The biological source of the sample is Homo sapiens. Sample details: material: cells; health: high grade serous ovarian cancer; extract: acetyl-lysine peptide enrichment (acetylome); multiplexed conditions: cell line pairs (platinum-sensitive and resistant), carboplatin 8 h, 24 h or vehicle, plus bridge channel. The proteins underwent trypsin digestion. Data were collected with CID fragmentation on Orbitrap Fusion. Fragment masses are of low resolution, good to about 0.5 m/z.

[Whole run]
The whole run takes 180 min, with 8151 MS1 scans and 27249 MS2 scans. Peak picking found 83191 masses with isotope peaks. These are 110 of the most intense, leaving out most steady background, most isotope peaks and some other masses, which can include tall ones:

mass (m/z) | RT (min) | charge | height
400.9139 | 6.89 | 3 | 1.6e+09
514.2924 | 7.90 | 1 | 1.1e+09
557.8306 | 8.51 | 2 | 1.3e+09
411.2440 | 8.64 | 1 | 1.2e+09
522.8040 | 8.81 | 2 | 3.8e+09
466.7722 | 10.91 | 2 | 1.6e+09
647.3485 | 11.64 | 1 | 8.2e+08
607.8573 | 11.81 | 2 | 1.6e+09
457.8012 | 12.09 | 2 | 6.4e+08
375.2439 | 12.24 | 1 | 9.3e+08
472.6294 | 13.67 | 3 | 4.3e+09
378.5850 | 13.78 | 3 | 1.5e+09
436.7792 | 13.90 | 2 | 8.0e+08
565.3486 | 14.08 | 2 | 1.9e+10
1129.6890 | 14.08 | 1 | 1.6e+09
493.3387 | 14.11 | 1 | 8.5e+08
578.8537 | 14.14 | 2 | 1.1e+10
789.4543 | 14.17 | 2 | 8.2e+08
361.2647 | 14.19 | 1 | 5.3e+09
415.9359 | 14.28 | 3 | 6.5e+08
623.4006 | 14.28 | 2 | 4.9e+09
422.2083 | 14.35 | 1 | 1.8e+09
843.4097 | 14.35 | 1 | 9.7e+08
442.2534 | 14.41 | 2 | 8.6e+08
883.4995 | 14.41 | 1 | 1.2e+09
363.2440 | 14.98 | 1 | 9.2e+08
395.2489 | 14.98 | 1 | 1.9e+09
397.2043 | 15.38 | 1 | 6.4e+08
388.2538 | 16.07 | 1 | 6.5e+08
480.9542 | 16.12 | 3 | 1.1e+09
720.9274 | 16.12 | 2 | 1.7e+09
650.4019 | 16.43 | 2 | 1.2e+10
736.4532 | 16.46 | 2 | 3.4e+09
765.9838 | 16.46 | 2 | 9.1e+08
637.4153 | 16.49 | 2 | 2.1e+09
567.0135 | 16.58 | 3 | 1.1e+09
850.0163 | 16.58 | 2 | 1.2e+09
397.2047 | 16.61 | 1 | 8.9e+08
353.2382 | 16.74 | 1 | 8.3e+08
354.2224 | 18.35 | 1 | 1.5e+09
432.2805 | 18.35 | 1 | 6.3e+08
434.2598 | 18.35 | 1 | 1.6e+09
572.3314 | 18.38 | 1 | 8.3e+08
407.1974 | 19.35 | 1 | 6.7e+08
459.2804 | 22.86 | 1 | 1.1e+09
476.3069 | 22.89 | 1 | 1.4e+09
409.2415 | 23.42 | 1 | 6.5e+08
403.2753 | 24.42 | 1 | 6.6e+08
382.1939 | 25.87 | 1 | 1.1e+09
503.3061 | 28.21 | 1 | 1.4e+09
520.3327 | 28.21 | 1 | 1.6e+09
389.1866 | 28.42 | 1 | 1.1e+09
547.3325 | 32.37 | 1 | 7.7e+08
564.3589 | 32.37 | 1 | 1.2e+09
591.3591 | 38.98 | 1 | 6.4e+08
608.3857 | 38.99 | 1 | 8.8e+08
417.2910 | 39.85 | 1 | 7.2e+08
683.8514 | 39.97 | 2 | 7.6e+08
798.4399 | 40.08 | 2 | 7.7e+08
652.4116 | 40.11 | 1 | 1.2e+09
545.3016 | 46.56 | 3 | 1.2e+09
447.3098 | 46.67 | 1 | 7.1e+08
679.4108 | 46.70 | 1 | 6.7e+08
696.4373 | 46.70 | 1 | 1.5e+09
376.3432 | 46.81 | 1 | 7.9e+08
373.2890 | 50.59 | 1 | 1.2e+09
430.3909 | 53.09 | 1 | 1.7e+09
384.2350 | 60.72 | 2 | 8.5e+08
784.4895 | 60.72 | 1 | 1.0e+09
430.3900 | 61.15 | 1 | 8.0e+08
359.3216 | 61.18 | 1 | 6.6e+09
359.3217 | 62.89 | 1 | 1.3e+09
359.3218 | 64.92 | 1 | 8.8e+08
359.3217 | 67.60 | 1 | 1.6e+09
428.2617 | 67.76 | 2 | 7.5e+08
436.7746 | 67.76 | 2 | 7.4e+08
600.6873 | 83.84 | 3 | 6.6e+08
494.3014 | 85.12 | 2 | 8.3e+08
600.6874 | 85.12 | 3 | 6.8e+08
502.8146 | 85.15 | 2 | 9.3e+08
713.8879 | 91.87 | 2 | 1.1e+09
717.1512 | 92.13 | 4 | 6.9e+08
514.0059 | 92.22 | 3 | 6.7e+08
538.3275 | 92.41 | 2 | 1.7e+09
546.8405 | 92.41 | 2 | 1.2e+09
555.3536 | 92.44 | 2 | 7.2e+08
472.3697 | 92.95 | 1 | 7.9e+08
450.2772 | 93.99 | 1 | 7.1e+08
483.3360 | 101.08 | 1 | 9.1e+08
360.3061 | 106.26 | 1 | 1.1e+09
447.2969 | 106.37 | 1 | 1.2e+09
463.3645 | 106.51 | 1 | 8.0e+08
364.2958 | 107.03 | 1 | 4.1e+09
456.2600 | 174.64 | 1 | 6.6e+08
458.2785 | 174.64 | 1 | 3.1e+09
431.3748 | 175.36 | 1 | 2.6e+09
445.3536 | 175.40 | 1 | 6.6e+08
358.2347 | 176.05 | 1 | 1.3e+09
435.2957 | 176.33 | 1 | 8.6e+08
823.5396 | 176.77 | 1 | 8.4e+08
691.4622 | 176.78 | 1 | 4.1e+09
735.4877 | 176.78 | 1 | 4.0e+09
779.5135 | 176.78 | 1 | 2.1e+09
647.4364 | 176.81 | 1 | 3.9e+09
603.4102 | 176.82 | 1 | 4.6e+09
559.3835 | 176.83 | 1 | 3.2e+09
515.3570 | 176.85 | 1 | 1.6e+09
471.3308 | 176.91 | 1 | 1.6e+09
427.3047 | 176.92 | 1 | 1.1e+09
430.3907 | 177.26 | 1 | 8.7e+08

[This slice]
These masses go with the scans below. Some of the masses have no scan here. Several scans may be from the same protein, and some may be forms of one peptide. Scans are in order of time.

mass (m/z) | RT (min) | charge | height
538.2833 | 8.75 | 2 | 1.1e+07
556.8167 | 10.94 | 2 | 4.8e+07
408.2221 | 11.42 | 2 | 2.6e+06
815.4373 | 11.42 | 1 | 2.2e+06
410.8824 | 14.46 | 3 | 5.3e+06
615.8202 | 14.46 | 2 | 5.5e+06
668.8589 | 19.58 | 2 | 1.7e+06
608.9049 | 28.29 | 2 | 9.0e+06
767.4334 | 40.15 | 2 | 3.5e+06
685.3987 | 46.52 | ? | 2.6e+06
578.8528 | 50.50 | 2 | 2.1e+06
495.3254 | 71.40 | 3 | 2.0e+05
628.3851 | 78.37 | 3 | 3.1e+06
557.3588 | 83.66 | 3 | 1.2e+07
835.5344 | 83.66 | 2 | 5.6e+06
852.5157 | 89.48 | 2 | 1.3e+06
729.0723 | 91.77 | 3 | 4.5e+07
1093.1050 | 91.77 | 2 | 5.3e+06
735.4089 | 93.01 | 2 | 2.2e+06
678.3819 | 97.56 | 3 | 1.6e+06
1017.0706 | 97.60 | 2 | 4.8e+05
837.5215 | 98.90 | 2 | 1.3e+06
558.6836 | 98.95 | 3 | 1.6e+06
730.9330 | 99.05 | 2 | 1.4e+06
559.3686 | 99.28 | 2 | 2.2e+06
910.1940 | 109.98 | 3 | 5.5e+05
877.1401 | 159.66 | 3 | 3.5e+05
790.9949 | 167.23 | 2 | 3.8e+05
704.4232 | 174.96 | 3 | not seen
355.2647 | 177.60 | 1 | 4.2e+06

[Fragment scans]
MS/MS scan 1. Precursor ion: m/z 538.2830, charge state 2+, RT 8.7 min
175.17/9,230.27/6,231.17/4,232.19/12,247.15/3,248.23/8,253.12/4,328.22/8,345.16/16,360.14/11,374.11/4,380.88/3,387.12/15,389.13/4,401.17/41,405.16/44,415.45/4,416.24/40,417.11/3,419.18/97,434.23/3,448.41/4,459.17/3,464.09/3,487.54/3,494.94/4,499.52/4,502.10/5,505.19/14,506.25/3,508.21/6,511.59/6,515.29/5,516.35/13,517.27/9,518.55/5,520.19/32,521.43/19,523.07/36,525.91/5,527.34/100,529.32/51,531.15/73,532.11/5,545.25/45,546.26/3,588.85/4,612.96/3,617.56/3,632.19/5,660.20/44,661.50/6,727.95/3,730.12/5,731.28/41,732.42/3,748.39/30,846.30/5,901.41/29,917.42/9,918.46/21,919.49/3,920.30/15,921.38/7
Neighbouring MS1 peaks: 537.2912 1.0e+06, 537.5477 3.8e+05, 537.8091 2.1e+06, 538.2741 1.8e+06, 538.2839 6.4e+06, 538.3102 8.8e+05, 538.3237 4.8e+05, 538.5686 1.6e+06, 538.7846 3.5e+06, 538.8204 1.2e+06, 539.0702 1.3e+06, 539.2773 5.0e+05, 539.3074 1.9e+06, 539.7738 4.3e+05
Best match: (tmt)-DADEAK(ac)R
Estimated confidence: 99%
Next best: none found
Peak annotations: y1 175.17 | y2-NH3 328.22 | b1 or y2 345.16 | y3 416.24 | y3 M+1 417.11 | p-H2O^2+ 529.32 | b3 531.15 | b3 M+1 532.11 | y4 545.25 | y4 M+1 546.26 | y5 660.20 | y6 731.28 | y6 M+1 732.42 | b6 901.41

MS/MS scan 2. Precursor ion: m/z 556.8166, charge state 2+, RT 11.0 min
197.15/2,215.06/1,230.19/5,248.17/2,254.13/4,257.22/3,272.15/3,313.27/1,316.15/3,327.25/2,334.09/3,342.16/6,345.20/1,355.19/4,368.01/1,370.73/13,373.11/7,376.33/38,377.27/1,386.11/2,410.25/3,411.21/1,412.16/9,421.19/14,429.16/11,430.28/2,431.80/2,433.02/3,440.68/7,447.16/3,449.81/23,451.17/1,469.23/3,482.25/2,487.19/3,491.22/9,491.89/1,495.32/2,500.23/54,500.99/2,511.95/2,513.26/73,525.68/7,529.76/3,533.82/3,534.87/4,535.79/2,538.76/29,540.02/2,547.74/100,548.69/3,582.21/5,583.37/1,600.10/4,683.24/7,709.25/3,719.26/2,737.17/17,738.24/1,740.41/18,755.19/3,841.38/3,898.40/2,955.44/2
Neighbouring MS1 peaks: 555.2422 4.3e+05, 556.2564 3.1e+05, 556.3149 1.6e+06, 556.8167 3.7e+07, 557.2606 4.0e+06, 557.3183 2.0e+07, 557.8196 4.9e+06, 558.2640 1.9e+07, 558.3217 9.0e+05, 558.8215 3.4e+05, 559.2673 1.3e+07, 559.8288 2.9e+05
Best match: (ac)-ATGTGK(ac)HK(tmt)
Estimated confidence: 99%
Next best: none found
Peak annotations: b3-H2O 254.13 | b3 272.15 | b4-H2O 355.19 | y4^2+ 370.73 | b4 373.11 | y1 376.33 | y1 M+1 377.27 | b5-H2O 412.16 | y5^2+ 421.19 | y6^2+ 449.81 | y7-H2O^2+ 491.22 | y2-H2O 495.32 | y7^2+ 500.23 | y2 513.26 | p-H2O^2+ 547.74 | b6-H2O 582.21 | b6-H2O M+1 583.37 | b6 600.10 | y3 683.24 | a7 709.25 | b7-H2O 719.26 | b7 737.17 | b7 M+1 738.24 | y4 740.41 | y5 841.38 | y6 898.40

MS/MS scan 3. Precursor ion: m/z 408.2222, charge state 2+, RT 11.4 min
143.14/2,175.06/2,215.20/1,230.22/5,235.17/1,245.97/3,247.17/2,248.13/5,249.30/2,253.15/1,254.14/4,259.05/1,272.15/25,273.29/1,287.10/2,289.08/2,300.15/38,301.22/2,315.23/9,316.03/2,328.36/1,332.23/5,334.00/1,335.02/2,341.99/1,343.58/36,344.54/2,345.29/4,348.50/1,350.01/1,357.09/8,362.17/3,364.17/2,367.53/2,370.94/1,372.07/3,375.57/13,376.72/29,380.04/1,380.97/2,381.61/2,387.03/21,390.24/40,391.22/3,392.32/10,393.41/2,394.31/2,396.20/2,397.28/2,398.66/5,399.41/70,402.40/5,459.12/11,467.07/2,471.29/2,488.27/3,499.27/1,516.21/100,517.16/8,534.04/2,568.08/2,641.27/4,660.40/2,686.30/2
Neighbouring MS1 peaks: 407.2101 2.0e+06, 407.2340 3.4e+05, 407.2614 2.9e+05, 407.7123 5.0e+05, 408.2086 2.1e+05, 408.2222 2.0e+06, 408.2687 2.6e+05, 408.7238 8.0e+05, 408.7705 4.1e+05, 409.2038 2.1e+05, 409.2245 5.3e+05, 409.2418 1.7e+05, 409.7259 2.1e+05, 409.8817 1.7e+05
Best match: (ac)-SGIGNK(ac)R
Estimated confidence: 99%
Next best: none found
Peak annotations: y1 175.06 | a3 272.15 | b3 300.15 | y5^2+ 315.23 | y6^2+ 343.58 | y2 345.29 | b4 357.09 | p-H2O^2+ 399.41 | y3 459.12 | b5 471.29 | y4 516.21 | y4 M+1 517.16 | b6 641.27

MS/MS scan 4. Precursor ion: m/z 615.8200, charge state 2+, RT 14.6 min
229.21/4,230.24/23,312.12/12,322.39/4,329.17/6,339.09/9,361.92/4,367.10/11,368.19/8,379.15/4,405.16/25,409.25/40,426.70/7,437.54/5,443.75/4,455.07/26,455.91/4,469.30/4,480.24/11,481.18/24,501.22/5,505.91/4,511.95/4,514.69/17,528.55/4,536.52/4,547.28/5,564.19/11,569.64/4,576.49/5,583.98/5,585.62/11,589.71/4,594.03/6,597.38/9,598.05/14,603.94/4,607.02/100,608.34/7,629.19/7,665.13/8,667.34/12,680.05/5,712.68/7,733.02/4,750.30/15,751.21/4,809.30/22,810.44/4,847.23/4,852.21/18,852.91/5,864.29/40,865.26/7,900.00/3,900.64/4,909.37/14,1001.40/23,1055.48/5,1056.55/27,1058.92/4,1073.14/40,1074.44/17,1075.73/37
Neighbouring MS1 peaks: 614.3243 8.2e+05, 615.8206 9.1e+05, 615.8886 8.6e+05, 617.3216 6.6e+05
Best match: (tmt)-HNWGQGFR
Estimated confidence: 99%
Next best: none found
Peak annotations: a1 339.09 | b1 367.10 | y3 379.15 | b2 481.18 | y5 564.19 | p-H2O^2+ 607.02 | b3 667.34 | y6 750.30 | y6 M+1 751.21 | y7-NH3 847.23 | b5 852.21 | y7 864.29 | y7 M+1 865.26 | b6 909.37 | b7 1056.55

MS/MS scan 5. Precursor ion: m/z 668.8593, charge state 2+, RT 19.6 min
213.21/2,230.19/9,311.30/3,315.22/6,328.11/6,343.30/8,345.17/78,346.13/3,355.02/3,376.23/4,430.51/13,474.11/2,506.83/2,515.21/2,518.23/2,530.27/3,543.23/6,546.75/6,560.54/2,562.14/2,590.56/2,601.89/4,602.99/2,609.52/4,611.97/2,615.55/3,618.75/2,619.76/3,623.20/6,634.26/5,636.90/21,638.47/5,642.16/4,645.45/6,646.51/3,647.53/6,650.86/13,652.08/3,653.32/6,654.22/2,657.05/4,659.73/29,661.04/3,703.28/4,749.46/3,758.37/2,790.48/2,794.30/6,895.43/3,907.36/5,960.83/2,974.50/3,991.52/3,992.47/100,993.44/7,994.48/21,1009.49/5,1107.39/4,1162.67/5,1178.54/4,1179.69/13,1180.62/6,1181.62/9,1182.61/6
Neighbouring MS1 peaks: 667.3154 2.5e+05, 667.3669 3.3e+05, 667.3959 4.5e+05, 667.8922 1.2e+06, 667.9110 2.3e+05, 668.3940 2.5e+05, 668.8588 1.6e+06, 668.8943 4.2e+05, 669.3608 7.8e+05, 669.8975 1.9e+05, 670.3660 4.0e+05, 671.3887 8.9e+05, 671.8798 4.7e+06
Best match: (tmt)-ISIC(cam)SSDK(ac)R
Estimated confidence: 99%
Next best: none found
Peak annotations: a1 315.22 | b1 343.30 | y2 345.17 | y4-NH3 530.27 | y5 634.26 | p-H2O^2+ 659.73 | b4 703.28 | b5 790.48 | y6 794.30 | y7 907.36 | b7-H2O 974.50 | b7 992.47 | b7 M+1 993.44 | y8 994.48 | b8 1162.67

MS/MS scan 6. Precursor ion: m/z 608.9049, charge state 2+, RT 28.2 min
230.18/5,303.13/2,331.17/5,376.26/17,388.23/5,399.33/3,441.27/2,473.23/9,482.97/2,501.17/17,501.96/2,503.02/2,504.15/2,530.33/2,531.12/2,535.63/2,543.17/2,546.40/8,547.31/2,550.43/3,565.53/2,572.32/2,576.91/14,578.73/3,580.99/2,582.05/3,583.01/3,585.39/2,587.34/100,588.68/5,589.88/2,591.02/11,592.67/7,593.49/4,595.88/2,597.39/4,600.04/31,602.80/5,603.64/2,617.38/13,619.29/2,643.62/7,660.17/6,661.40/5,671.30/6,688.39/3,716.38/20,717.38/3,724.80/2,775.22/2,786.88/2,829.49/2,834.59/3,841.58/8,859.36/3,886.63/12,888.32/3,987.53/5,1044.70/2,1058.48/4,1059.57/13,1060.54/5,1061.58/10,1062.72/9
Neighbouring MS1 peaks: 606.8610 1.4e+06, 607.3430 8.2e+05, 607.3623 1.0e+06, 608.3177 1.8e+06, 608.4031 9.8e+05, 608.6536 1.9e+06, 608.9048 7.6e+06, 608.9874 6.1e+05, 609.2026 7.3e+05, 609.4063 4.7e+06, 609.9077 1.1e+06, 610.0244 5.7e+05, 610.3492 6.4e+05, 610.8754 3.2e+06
Best match: (tmt)-TGIVAK(ac)K(tmt)
Estimated confidence: 99%
Next best: none found
Peak annotations: b1 331.17 | y1 376.26 | b2 388.23 | a3 473.23 | b3 501.17 | y2 546.40 | y2 M+1 547.31 | a4 572.32 | p-H2O^2+ 600.04 | y3 617.38 | b5 671.30 | y4 716.38 | y4 M+1 717.38 | y5 829.49 | b6 841.58 | y6 886.63

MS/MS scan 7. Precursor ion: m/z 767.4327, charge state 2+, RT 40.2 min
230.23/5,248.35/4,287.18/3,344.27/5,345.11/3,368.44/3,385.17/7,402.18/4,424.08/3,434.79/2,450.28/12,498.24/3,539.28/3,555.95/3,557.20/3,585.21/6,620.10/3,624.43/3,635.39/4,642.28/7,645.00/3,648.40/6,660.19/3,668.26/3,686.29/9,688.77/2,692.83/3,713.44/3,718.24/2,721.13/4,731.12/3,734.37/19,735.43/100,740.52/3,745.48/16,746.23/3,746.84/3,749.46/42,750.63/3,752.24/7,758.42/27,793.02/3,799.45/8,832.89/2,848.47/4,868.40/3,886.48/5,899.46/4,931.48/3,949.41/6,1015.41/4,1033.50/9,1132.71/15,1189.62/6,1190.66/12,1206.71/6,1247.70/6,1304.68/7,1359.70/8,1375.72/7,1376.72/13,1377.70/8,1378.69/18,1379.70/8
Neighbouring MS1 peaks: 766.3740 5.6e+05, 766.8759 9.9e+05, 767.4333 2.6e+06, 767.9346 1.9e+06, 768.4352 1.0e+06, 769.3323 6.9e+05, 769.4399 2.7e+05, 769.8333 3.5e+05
Best match: (tmt)-GGPGSTLSFVGK(ac)R
Estimated confidence: 99%
Next best: none found
Peak annotations: b1 287.18 | b2 344.27 | y3-NH3 385.17 | y3 402.18 | b4 498.24 | b5 585.21 | y12^2+ 624.43 | y5 648.40 | b6-H2O 668.26 | b6 686.29 | y6 735.43 | p-H2O^2+ 758.42 | b7 799.45 | y7 848.47 | b8-H2O 868.40 | b8 886.48 | y8-H2O 931.48 | b9 1033.50 | b10 1132.71 | b11 1189.62 | y11 1190.66 | y12 1247.70 | b12 1359.70

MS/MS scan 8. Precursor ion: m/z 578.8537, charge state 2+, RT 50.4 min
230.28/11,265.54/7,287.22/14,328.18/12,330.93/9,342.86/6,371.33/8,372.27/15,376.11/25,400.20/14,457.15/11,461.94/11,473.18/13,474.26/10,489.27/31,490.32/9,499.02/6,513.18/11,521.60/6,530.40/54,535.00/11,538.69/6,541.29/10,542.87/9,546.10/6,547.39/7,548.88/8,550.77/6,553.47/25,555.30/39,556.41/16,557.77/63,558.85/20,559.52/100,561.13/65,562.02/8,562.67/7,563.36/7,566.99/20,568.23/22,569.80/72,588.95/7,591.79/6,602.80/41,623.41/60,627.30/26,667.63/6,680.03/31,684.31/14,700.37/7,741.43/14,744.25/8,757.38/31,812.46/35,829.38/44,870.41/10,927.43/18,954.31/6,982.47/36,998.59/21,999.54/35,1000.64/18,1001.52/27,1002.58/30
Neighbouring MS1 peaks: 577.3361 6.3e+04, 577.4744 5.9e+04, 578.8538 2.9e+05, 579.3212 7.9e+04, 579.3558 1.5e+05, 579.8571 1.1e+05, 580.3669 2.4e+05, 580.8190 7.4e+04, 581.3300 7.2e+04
Best match: no peptide assigned

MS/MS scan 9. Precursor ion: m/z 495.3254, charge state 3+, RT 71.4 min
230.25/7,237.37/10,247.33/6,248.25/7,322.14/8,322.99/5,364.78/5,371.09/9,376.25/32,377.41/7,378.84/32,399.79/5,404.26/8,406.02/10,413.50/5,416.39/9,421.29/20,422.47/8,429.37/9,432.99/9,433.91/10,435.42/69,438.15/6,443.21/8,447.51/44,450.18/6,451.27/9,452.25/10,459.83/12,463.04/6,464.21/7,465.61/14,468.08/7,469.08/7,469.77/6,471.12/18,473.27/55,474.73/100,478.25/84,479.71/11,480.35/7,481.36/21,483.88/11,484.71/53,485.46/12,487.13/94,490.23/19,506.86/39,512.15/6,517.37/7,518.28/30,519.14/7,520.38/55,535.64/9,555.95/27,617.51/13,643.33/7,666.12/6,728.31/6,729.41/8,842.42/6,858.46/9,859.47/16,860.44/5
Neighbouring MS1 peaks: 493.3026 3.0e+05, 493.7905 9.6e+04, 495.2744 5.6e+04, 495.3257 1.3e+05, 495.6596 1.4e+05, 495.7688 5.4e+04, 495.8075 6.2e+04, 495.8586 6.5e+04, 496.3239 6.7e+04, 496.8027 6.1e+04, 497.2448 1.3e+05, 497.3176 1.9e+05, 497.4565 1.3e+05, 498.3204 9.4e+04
Best match: (tmt)-GLSLQIK(ac)PK(tmt)
Estimated confidence: 99%
Next best: none found
Peak annotations: y2^2+ 237.37 | y3^2+ 322.14 | b5^2+ 364.78 | y1 376.25 | y1 M+1 377.41 | y4^2+ 378.84 | b6^2+ 421.29 | y5^2+ 443.21 | y2 473.27 | b3 487.13 | y3 643.33 | b5 728.31

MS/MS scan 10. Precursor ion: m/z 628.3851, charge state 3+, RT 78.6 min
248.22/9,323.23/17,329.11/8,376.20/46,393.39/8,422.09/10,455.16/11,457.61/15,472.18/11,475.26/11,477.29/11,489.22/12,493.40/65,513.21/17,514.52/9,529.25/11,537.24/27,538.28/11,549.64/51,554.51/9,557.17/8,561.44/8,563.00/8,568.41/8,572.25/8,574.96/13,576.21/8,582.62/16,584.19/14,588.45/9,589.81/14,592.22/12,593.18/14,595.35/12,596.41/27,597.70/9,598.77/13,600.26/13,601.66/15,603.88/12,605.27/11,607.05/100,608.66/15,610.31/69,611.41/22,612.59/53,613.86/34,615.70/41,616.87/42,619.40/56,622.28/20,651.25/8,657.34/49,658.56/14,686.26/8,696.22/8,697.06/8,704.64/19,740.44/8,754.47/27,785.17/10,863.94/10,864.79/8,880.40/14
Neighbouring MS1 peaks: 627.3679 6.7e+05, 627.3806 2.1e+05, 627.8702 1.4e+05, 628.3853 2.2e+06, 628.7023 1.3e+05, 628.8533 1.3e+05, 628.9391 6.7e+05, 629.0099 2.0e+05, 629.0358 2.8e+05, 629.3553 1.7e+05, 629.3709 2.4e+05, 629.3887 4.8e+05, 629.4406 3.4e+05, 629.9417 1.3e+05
Best match: (tmt)-GDVTAQIALQPALK(tmt)
Estimated confidence: 90%
Next best: none found
Peak annotations: y1 376.20 | y2 489.22 | b8^2+ 493.40 | b9^2+ 549.64 | b10^2+ 613.86 | y4 657.34 | b13^2+ 754.47

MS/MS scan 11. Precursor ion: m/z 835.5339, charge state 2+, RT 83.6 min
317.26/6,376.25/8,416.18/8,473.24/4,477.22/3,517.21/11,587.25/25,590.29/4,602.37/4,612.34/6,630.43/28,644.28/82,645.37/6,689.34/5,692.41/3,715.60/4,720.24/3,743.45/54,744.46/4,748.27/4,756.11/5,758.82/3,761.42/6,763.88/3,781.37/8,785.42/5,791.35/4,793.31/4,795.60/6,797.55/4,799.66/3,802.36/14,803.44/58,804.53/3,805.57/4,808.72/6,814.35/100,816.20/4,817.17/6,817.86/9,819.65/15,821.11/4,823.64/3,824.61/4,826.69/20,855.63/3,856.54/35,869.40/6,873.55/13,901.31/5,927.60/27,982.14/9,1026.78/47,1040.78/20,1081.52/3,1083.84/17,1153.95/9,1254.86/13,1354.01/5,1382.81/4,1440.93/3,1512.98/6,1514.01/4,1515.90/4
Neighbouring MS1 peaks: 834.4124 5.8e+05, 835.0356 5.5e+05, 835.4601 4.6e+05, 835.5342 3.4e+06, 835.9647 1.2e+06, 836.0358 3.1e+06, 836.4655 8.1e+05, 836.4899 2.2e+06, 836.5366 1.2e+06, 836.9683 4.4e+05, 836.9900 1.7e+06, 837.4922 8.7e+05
Best match: (tmt)-SVTLLIK(ac)GPNK(tmt)
Estimated confidence: 99%
Next best: none found
Peak annotations: b1 317.26 | y1 376.25 | b2 416.18 | y2-NH3 473.24 | b3 517.21 | y3 587.25 | a4 602.37 | b4-H2O 612.34 | b4 630.43 | y4 644.28 | y4 M+1 645.37 | b5 743.45 | b5 M+1 744.46 | y5-NH3 797.55 | y5 814.35 | p-H2O^2+ 826.69 | b6 856.54 | y6 927.60 | b7 1026.78 | y7 1040.78 | b8 1083.84 | y8 1153.95 | y9 1254.86 | y10 1354.01

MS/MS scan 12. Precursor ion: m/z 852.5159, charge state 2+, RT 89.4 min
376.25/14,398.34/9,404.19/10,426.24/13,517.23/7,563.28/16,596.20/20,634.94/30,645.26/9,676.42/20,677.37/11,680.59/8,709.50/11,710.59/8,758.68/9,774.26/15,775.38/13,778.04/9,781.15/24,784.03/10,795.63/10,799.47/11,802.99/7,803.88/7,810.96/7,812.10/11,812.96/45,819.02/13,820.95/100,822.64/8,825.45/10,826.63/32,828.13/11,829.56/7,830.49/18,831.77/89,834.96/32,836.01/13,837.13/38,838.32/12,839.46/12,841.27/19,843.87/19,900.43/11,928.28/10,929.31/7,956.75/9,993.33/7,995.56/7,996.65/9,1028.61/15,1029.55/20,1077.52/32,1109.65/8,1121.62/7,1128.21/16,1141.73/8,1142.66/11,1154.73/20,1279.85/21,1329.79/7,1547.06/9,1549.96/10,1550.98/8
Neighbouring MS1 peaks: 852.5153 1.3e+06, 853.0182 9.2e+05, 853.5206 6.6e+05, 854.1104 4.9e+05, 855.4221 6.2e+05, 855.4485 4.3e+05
Best match: (tmt)-PVHLTAFLGYK(tmt)
Estimated confidence: 80%
Next best: none found
Peak annotations: y1 376.25 | a2 398.34 | b2 426.24 | b3 563.28 | y3 596.20 | b4 676.42 | b4 M+1 677.37 | y4 709.50 | b6-H2O 830.49 | y5-NH3 839.46 | b7 995.56 | y7 1028.61 | y8 1141.73

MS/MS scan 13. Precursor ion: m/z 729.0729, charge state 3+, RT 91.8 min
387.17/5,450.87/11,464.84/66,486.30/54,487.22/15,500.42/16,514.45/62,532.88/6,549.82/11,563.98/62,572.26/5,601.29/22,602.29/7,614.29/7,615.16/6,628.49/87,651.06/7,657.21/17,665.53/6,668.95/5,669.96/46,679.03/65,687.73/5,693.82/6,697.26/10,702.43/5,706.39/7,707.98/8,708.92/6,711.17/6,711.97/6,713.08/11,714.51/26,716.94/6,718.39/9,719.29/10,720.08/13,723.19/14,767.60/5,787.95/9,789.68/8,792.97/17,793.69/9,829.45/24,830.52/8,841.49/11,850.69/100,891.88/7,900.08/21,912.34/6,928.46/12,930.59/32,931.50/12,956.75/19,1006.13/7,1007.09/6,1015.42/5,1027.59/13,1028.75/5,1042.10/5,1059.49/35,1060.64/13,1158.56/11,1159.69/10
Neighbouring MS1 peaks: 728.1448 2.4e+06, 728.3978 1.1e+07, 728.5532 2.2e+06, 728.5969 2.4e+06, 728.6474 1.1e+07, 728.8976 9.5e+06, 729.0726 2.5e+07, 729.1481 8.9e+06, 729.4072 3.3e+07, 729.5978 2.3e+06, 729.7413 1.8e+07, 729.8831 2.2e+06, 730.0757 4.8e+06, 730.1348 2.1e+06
Best match: (tmt)-RGEK(ac)GEVVETVEDVIVR
Estimated confidence: 99%
Next best: none found
Peak annotations: y3 387.17 | b6^2+ 464.84 | y4 486.30 | y4 M+1 487.22 | b7^2+ 514.45 | b8^2+ 563.98 | b3 572.26 | y5 601.29 | y5 M+1 602.29 | b9^2+ 628.49 | b10-H2O^2+ 669.96 | b10^2+ 679.03 | y12^2+ 693.82 | p-H2O^3+ 723.19 | b12^2+ 792.97 | y7 829.45 | y7 M+1 830.52 | b13-H2O^2+ 841.49 | b13^2+ 850.69 | b14^2+ 900.08 | b6 928.46 | y8 930.59 | y8 M+1 931.50 | b15^2+ 956.75 | b16^2+ 1006.13 | b7 1027.59 | b7 M+1 1028.75 | y9 1059.49 | y9 M+1 1060.64 | y10 1158.56 | y10 M+1 1159.69

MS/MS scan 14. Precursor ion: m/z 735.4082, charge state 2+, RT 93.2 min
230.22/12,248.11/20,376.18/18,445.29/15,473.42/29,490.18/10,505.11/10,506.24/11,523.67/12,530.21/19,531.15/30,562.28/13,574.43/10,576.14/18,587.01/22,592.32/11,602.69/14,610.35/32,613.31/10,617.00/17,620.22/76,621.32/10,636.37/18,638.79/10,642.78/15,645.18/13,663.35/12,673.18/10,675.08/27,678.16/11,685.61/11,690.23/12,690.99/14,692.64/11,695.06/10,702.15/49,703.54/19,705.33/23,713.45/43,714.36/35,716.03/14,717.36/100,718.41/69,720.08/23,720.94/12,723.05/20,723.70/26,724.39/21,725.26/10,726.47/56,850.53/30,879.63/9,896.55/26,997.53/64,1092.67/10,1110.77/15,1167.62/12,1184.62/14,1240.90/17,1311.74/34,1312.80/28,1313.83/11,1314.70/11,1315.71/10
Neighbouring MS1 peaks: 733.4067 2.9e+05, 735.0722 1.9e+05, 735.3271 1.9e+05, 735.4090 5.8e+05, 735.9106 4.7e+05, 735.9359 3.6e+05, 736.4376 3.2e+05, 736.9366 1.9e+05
Best match: (tmt)-GWFLYTLGQR
Estimated confidence: 99%
Next best: none found
Peak annotations: a2 445.29 | y4 or b2 473.42 | y5 574.43 | a3 or y9^2+ 592.32 | b3 620.22 | b3 M+1 621.32 | a4 705.33 | p-H2O^2+ 726.47 | y7 850.53 | b5 896.55 | y8 or b6 997.53 | b7-H2O 1092.67 | b7 1110.77 | b8 1167.62

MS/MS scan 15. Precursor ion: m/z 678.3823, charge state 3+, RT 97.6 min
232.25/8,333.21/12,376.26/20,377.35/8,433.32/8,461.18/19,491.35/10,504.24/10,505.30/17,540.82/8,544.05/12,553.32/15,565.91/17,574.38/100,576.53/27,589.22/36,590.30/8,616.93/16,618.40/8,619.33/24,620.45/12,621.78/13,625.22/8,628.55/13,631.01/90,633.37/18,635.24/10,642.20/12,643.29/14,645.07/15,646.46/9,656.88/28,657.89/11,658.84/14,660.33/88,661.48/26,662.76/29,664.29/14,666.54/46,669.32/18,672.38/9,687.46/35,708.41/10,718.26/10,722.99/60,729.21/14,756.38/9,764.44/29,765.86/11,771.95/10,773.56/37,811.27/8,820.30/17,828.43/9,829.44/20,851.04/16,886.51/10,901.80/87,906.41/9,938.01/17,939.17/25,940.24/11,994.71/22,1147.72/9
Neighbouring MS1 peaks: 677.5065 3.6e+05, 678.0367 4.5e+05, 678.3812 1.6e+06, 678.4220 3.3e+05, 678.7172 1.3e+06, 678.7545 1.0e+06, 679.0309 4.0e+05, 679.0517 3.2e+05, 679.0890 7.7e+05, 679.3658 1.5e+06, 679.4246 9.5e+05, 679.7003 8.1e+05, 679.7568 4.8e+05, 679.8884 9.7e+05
Best match: (tmt)-TNFNSIAK(ac)ILAQQTGR
Estimated confidence: 99%
Next best: none found
Peak annotations: y2 232.25 | y3 333.21 | y4 461.18 | b8^2+ 574.38 | y5 589.22 | y5 M+1 590.30 | b9^2+ 631.01 | y6-NH3 643.29 | y6 660.33 | y6 M+1 661.48 | y12^2+ 664.29 | p-H2O^3+ 672.38 | b10^2+ 687.46 | b11^2+ 722.99 | y7-NH3 756.38 | y7 773.56 | b13^2+ 851.04 | y8 886.51 | b14^2+ 901.80 | b6 906.41 | b8 1147.72

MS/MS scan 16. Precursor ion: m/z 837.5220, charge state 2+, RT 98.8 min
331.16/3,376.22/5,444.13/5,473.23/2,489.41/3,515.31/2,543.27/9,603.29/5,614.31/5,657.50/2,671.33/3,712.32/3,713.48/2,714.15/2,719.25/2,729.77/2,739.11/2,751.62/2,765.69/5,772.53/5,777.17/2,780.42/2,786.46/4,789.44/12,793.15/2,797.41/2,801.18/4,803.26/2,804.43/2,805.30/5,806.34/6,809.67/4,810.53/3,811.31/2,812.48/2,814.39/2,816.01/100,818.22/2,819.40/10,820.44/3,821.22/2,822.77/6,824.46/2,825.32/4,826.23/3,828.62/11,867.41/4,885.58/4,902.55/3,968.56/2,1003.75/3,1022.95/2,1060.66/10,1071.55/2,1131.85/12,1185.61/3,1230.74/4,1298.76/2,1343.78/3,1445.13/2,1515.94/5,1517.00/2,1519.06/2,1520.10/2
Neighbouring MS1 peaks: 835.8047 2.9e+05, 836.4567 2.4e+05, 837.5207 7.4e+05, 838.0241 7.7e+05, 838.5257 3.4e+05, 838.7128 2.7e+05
Best match: (tmt)-TLVAGTIWNLK(tmt)
Estimated confidence: 99%
Next best: none found
Peak annotations: b1 331.16 | y1 376.22 | b2 444.13 | y2 489.41 | a3 515.31 | b3 543.27 | y3 603.29 | b4 614.31 | b5 671.33 | y4 789.44 | p-H2O^2+ 828.62 | b7-H2O 867.41 | y5 902.55 | y6 1003.75 | y7 1060.66 | y8 1131.85 | b9 1185.61 | y9 1230.74 | b10 1298.76 | y10 1343.78

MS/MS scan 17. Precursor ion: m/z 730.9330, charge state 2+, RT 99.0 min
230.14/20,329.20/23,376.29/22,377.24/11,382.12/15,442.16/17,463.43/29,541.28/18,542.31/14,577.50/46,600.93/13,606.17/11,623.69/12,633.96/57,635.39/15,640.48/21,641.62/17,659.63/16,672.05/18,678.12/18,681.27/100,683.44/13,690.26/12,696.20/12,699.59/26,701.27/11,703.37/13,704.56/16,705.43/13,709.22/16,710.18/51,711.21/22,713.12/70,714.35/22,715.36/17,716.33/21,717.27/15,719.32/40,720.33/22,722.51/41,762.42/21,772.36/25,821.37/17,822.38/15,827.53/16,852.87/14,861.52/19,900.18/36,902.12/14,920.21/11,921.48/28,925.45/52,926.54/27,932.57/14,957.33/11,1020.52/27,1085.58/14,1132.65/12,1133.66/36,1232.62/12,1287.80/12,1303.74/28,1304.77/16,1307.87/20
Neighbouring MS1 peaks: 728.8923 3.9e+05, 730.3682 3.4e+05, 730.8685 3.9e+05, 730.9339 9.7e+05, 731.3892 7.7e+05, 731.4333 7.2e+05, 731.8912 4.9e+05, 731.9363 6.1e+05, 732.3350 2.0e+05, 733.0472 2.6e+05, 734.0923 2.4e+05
Best match: (tmt)-VIVVWFQNAR
Estimated confidence: 60%
Next best: none found
Peak annotations: b1 329.20 | b2 442.16 | b3 541.28 | y5 635.39 | b4 640.48 | y6 821.37 | y9 1132.65

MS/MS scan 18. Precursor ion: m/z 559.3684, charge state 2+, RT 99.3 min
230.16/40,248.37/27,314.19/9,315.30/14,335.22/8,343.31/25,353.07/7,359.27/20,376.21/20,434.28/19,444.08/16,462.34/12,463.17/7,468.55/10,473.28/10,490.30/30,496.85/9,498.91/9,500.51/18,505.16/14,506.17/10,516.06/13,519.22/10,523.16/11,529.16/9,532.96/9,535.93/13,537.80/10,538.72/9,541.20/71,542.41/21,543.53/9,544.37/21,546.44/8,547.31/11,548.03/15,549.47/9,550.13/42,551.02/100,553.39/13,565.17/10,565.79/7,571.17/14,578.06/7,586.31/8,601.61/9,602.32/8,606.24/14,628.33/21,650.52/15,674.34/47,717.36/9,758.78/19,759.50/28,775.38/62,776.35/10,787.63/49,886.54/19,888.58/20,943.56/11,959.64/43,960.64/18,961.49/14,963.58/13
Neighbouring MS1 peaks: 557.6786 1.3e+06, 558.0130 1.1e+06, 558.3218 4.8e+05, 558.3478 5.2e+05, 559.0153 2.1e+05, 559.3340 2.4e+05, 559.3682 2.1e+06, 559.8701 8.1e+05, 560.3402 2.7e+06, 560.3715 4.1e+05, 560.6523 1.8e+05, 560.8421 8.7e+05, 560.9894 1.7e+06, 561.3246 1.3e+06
Best match: (tmt)-LFAIIVGR
Estimated confidence: 99%
Next best: none found
Peak annotations: b1 343.31 | a2 462.34 | b2 490.30 | p-H2O^2+ 550.13 | y6 628.33 | b4 674.34 | y7 775.38 | y7 M+1 776.35 | b5 787.63 | b6 886.54 | b7 943.56

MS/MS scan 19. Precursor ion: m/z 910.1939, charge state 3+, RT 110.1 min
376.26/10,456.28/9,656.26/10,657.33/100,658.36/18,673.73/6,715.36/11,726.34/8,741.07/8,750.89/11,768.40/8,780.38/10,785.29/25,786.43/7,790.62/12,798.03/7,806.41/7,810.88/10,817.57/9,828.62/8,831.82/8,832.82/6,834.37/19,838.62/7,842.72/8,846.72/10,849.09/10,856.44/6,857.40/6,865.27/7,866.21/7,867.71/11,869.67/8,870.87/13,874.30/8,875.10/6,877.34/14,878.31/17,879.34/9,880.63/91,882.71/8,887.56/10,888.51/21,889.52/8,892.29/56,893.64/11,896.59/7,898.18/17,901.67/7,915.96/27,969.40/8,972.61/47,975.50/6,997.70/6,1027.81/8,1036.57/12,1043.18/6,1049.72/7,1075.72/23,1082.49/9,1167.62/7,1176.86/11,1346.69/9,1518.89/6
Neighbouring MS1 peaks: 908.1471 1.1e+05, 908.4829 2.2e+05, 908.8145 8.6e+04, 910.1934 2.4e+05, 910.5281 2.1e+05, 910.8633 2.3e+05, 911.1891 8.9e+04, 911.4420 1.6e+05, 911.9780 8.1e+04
Compared with scan 10, this peptide measures about 845.43 Da heavier. The peaks in common include scan 10's y1 and y4. Shifted by that mass, divided by the ion's charge: that scan's b8^2+ to 915.96 (b15^2+ here), b9^2+ to 972.61 (b16^2+ here), b10^2+ to 1036.57 (b17^2+ here).
Best match: (tmt)-YQEALAK(ac)GDVTAQIALQPALK(tmt)
Estimated confidence: 99%
Next best: none found
Peak annotations: y1 376.26 | y4 657.33 | y4 M+1 658.36 | b10^2+ 673.73 | b11-H2O^2+ 715.36 | b12-H2O^2+ 750.89 | y5-NH3 768.40 | y5 785.29 | y5 M+1 786.43 | a5 806.41 | b5 834.37 | a6 877.34 | b14^2+ 880.63 | b6-NH3 888.51 | b6-NH3 M+1 889.52 | b15^2+ 915.96 | y7 969.40 | b16^2+ 972.61 | b17^2+ 1036.57 | y8 1082.49 | b10 1346.69 | b12 1518.89

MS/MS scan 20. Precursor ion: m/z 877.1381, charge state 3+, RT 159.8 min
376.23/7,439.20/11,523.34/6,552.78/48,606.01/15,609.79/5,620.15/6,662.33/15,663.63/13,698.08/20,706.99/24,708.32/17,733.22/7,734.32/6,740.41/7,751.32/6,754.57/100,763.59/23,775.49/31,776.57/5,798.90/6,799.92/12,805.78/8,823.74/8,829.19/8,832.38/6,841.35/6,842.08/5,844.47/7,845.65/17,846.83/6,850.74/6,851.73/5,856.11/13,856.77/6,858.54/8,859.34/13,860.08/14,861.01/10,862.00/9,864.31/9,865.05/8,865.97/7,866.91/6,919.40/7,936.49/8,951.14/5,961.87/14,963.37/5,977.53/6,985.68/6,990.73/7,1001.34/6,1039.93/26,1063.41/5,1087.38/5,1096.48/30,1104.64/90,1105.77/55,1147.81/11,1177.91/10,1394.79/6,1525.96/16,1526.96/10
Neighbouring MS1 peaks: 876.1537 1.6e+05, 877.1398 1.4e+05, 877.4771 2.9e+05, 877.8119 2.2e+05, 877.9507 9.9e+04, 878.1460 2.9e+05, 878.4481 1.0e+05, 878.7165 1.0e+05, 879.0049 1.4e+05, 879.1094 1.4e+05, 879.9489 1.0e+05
Best match: (tmt)-GVYIIGSSGFDSIPADLGVIYTR
Estimated confidence: 99%
Next best: none found
Peak annotations: y3 439.20 | y10^2+ 552.78 | b10^2+ 606.01 | b4 662.33 | b11^2+ 663.63 | b12-H2O^2+ 698.08 | b12^2+ 706.99 | y6 708.32 | b13-H2O^2+ 754.57 | b13^2+ 763.59 | b5 775.49 | b5 M+1 776.57 | b6 832.38 | y16^2+ 856.11 | y8 936.49 | b17^2+ 961.87 | b19^2+ 1039.93 | b9 1063.41 | b20^2+ 1096.48 | y10 1104.64 | y10 M+1 1105.77 | b21^2+ 1177.91 | b12-H2O 1394.79 | b13 1525.96 | b13 M+1 1526.96

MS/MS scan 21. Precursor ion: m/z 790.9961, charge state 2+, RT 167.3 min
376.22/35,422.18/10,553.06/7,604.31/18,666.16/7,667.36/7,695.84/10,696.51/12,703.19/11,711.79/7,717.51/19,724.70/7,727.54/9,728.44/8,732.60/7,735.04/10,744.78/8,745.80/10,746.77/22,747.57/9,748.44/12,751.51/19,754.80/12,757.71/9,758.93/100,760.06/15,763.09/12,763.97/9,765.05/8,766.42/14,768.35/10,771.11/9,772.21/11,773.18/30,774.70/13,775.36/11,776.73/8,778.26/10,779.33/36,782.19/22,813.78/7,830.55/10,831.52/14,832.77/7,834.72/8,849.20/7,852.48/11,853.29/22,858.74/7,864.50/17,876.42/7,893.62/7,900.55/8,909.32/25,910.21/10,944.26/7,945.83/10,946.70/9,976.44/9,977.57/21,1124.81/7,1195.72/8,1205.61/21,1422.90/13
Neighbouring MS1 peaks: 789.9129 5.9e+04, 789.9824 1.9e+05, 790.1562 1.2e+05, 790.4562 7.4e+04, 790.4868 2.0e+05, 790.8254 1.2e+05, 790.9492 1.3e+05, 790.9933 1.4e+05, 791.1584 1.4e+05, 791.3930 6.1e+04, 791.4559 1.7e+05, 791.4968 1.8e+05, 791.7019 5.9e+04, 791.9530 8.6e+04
Best match: (tmt)-GVAFILFLDK(tmt)
Estimated confidence: 99%
Next best: none found
Peak annotations: y1 376.22 | y3 or b4 604.31 | b5 717.51 | y4 751.51 | p-H2O^2+ 782.19 | b6 830.55 | y5 864.50 | y6 or b7 977.57 | y7 1124.81 | y8 1195.72 | b9 1205.61

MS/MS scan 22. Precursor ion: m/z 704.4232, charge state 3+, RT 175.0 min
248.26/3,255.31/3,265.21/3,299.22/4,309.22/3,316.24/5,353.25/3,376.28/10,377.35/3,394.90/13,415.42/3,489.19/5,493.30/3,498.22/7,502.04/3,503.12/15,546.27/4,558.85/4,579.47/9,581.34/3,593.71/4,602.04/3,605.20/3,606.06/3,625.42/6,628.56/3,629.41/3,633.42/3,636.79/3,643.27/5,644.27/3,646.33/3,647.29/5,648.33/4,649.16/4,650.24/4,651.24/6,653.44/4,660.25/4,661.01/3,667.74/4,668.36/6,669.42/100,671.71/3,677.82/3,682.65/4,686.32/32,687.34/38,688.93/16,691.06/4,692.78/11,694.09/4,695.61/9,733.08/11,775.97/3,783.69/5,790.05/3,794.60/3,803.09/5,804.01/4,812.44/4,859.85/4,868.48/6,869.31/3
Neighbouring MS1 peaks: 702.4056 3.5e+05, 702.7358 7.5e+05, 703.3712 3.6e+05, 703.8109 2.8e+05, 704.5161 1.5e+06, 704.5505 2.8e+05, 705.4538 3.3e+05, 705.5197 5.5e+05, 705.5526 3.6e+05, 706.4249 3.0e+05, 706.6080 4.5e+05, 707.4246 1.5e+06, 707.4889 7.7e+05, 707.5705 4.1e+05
Best match: (tmt)-SEALFLLLSNFTGLK(tmt)
Estimated confidence: 90%
Next best: none found
Peak annotations: y1 376.28 | y1 M+1 377.35 | y4 647.29 | b11^2+ 733.08

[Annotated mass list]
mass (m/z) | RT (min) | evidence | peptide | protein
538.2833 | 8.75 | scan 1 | (tmt)-DADEAK(ac)R | GOT2
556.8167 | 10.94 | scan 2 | (ac)-ATGTGK(ac)HK(tmt) | BRD8
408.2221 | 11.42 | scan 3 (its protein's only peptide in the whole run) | (ac)-SGIGNK(ac)R | RNF20 (rests on one peptide)
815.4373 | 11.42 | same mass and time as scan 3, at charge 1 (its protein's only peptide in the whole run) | (ac)-SGIGNK(ac)R | RNF20 (rests on one peptide)
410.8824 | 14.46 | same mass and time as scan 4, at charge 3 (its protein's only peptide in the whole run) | (tmt)-HNWGQGFR | DERL1 (rests on one peptide)
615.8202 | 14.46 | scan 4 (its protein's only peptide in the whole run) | (tmt)-HNWGQGFR | DERL1 (rests on one peptide)
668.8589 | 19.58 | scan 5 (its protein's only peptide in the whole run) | (tmt)-ISIC(cam)SSDK(ac)R | HDAC1 (rests on one peptide)
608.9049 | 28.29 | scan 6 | (tmt)-TGIVAK(ac)K(tmt) | TRIR
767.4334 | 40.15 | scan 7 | (tmt)-GGPGSTLSFVGK(ac)R | TRIR
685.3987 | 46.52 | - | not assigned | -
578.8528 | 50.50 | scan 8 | not assigned | -
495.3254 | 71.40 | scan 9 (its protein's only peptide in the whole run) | (tmt)-GLSLQIK(ac)PK(tmt) | TRRAP (rests on one peptide)
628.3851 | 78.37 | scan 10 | (tmt)-GDVTAQIALQPALK(tmt) | SOD2
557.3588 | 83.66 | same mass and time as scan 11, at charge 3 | (tmt)-SVTLLIK(ac)GPNK(tmt) | CCT6A
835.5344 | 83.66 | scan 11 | (tmt)-SVTLLIK(ac)GPNK(tmt) | CCT6A
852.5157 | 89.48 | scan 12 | (tmt)-PVHLTAFLGYK(tmt) (uncertain) | RPL3 (or a close relative), if the peptide is right
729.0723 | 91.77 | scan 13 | (tmt)-RGEK(ac)GEVVETVEDVIVR | BRD8
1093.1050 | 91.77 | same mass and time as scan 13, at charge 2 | (tmt)-RGEK(ac)GEVVETVEDVIVR | BRD8
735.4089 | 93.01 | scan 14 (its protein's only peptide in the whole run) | (tmt)-GWFLYTLGQR | TRMU (rests on one peptide)
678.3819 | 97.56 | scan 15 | (tmt)-TNFNSIAK(ac)ILAQQTGR | ABHD11
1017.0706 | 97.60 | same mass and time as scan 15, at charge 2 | (tmt)-TNFNSIAK(ac)ILAQQTGR | ABHD11
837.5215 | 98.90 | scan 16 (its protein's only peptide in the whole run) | (tmt)-TLVAGTIWNLK(tmt) | HEATR3 (rests on one peptide)
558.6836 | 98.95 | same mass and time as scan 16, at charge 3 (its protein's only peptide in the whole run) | (tmt)-TLVAGTIWNLK(tmt) | HEATR3 (rests on one peptide)
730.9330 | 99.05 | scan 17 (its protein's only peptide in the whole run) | (tmt)-VIVVWFQNAR (uncertain) | ZFHX3 (or a close relative), if the peptide is right (rests on one peptide)
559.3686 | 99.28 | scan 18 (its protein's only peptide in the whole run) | (tmt)-LFAIIVGR | OMA1 (rests on one peptide)
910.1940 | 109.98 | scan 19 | (tmt)-YQEALAK(ac)GDVTAQIALQPALK(tmt) | SOD2
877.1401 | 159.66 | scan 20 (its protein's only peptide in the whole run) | (tmt)-GVYIIGSSGFDSIPADLGVIYTR | SCCPDH (rests on one peptide)
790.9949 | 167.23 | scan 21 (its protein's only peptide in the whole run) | (tmt)-GVAFILFLDK(tmt) | ZCRB1 (rests on one peptide)
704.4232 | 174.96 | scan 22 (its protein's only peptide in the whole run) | (tmt)-SEALFLLLSNFTGLK(tmt) | OGFOD1 (rests on one peptide)
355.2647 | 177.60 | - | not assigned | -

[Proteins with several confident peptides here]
- Scans 2 and 13: 2 peptides of Bromodomain-containing protein 8 (BRD8, Q9H0E9). These scans cover residues 2-9 and 82-98 of its 1235 residues.
- Scans 6 and 7: 2 peptides of Telomerase RNA component interacting RNase (TRIR, Q9BQ61). These scans cover residues 107-119 and 129-135 of its 176 residues.
- Scans 10 and 19: 2 peptides of Superoxide dismutase [Mn], mitochondrial (SOD2, P04179). These scans cover residues 69-89 of its 222 residues.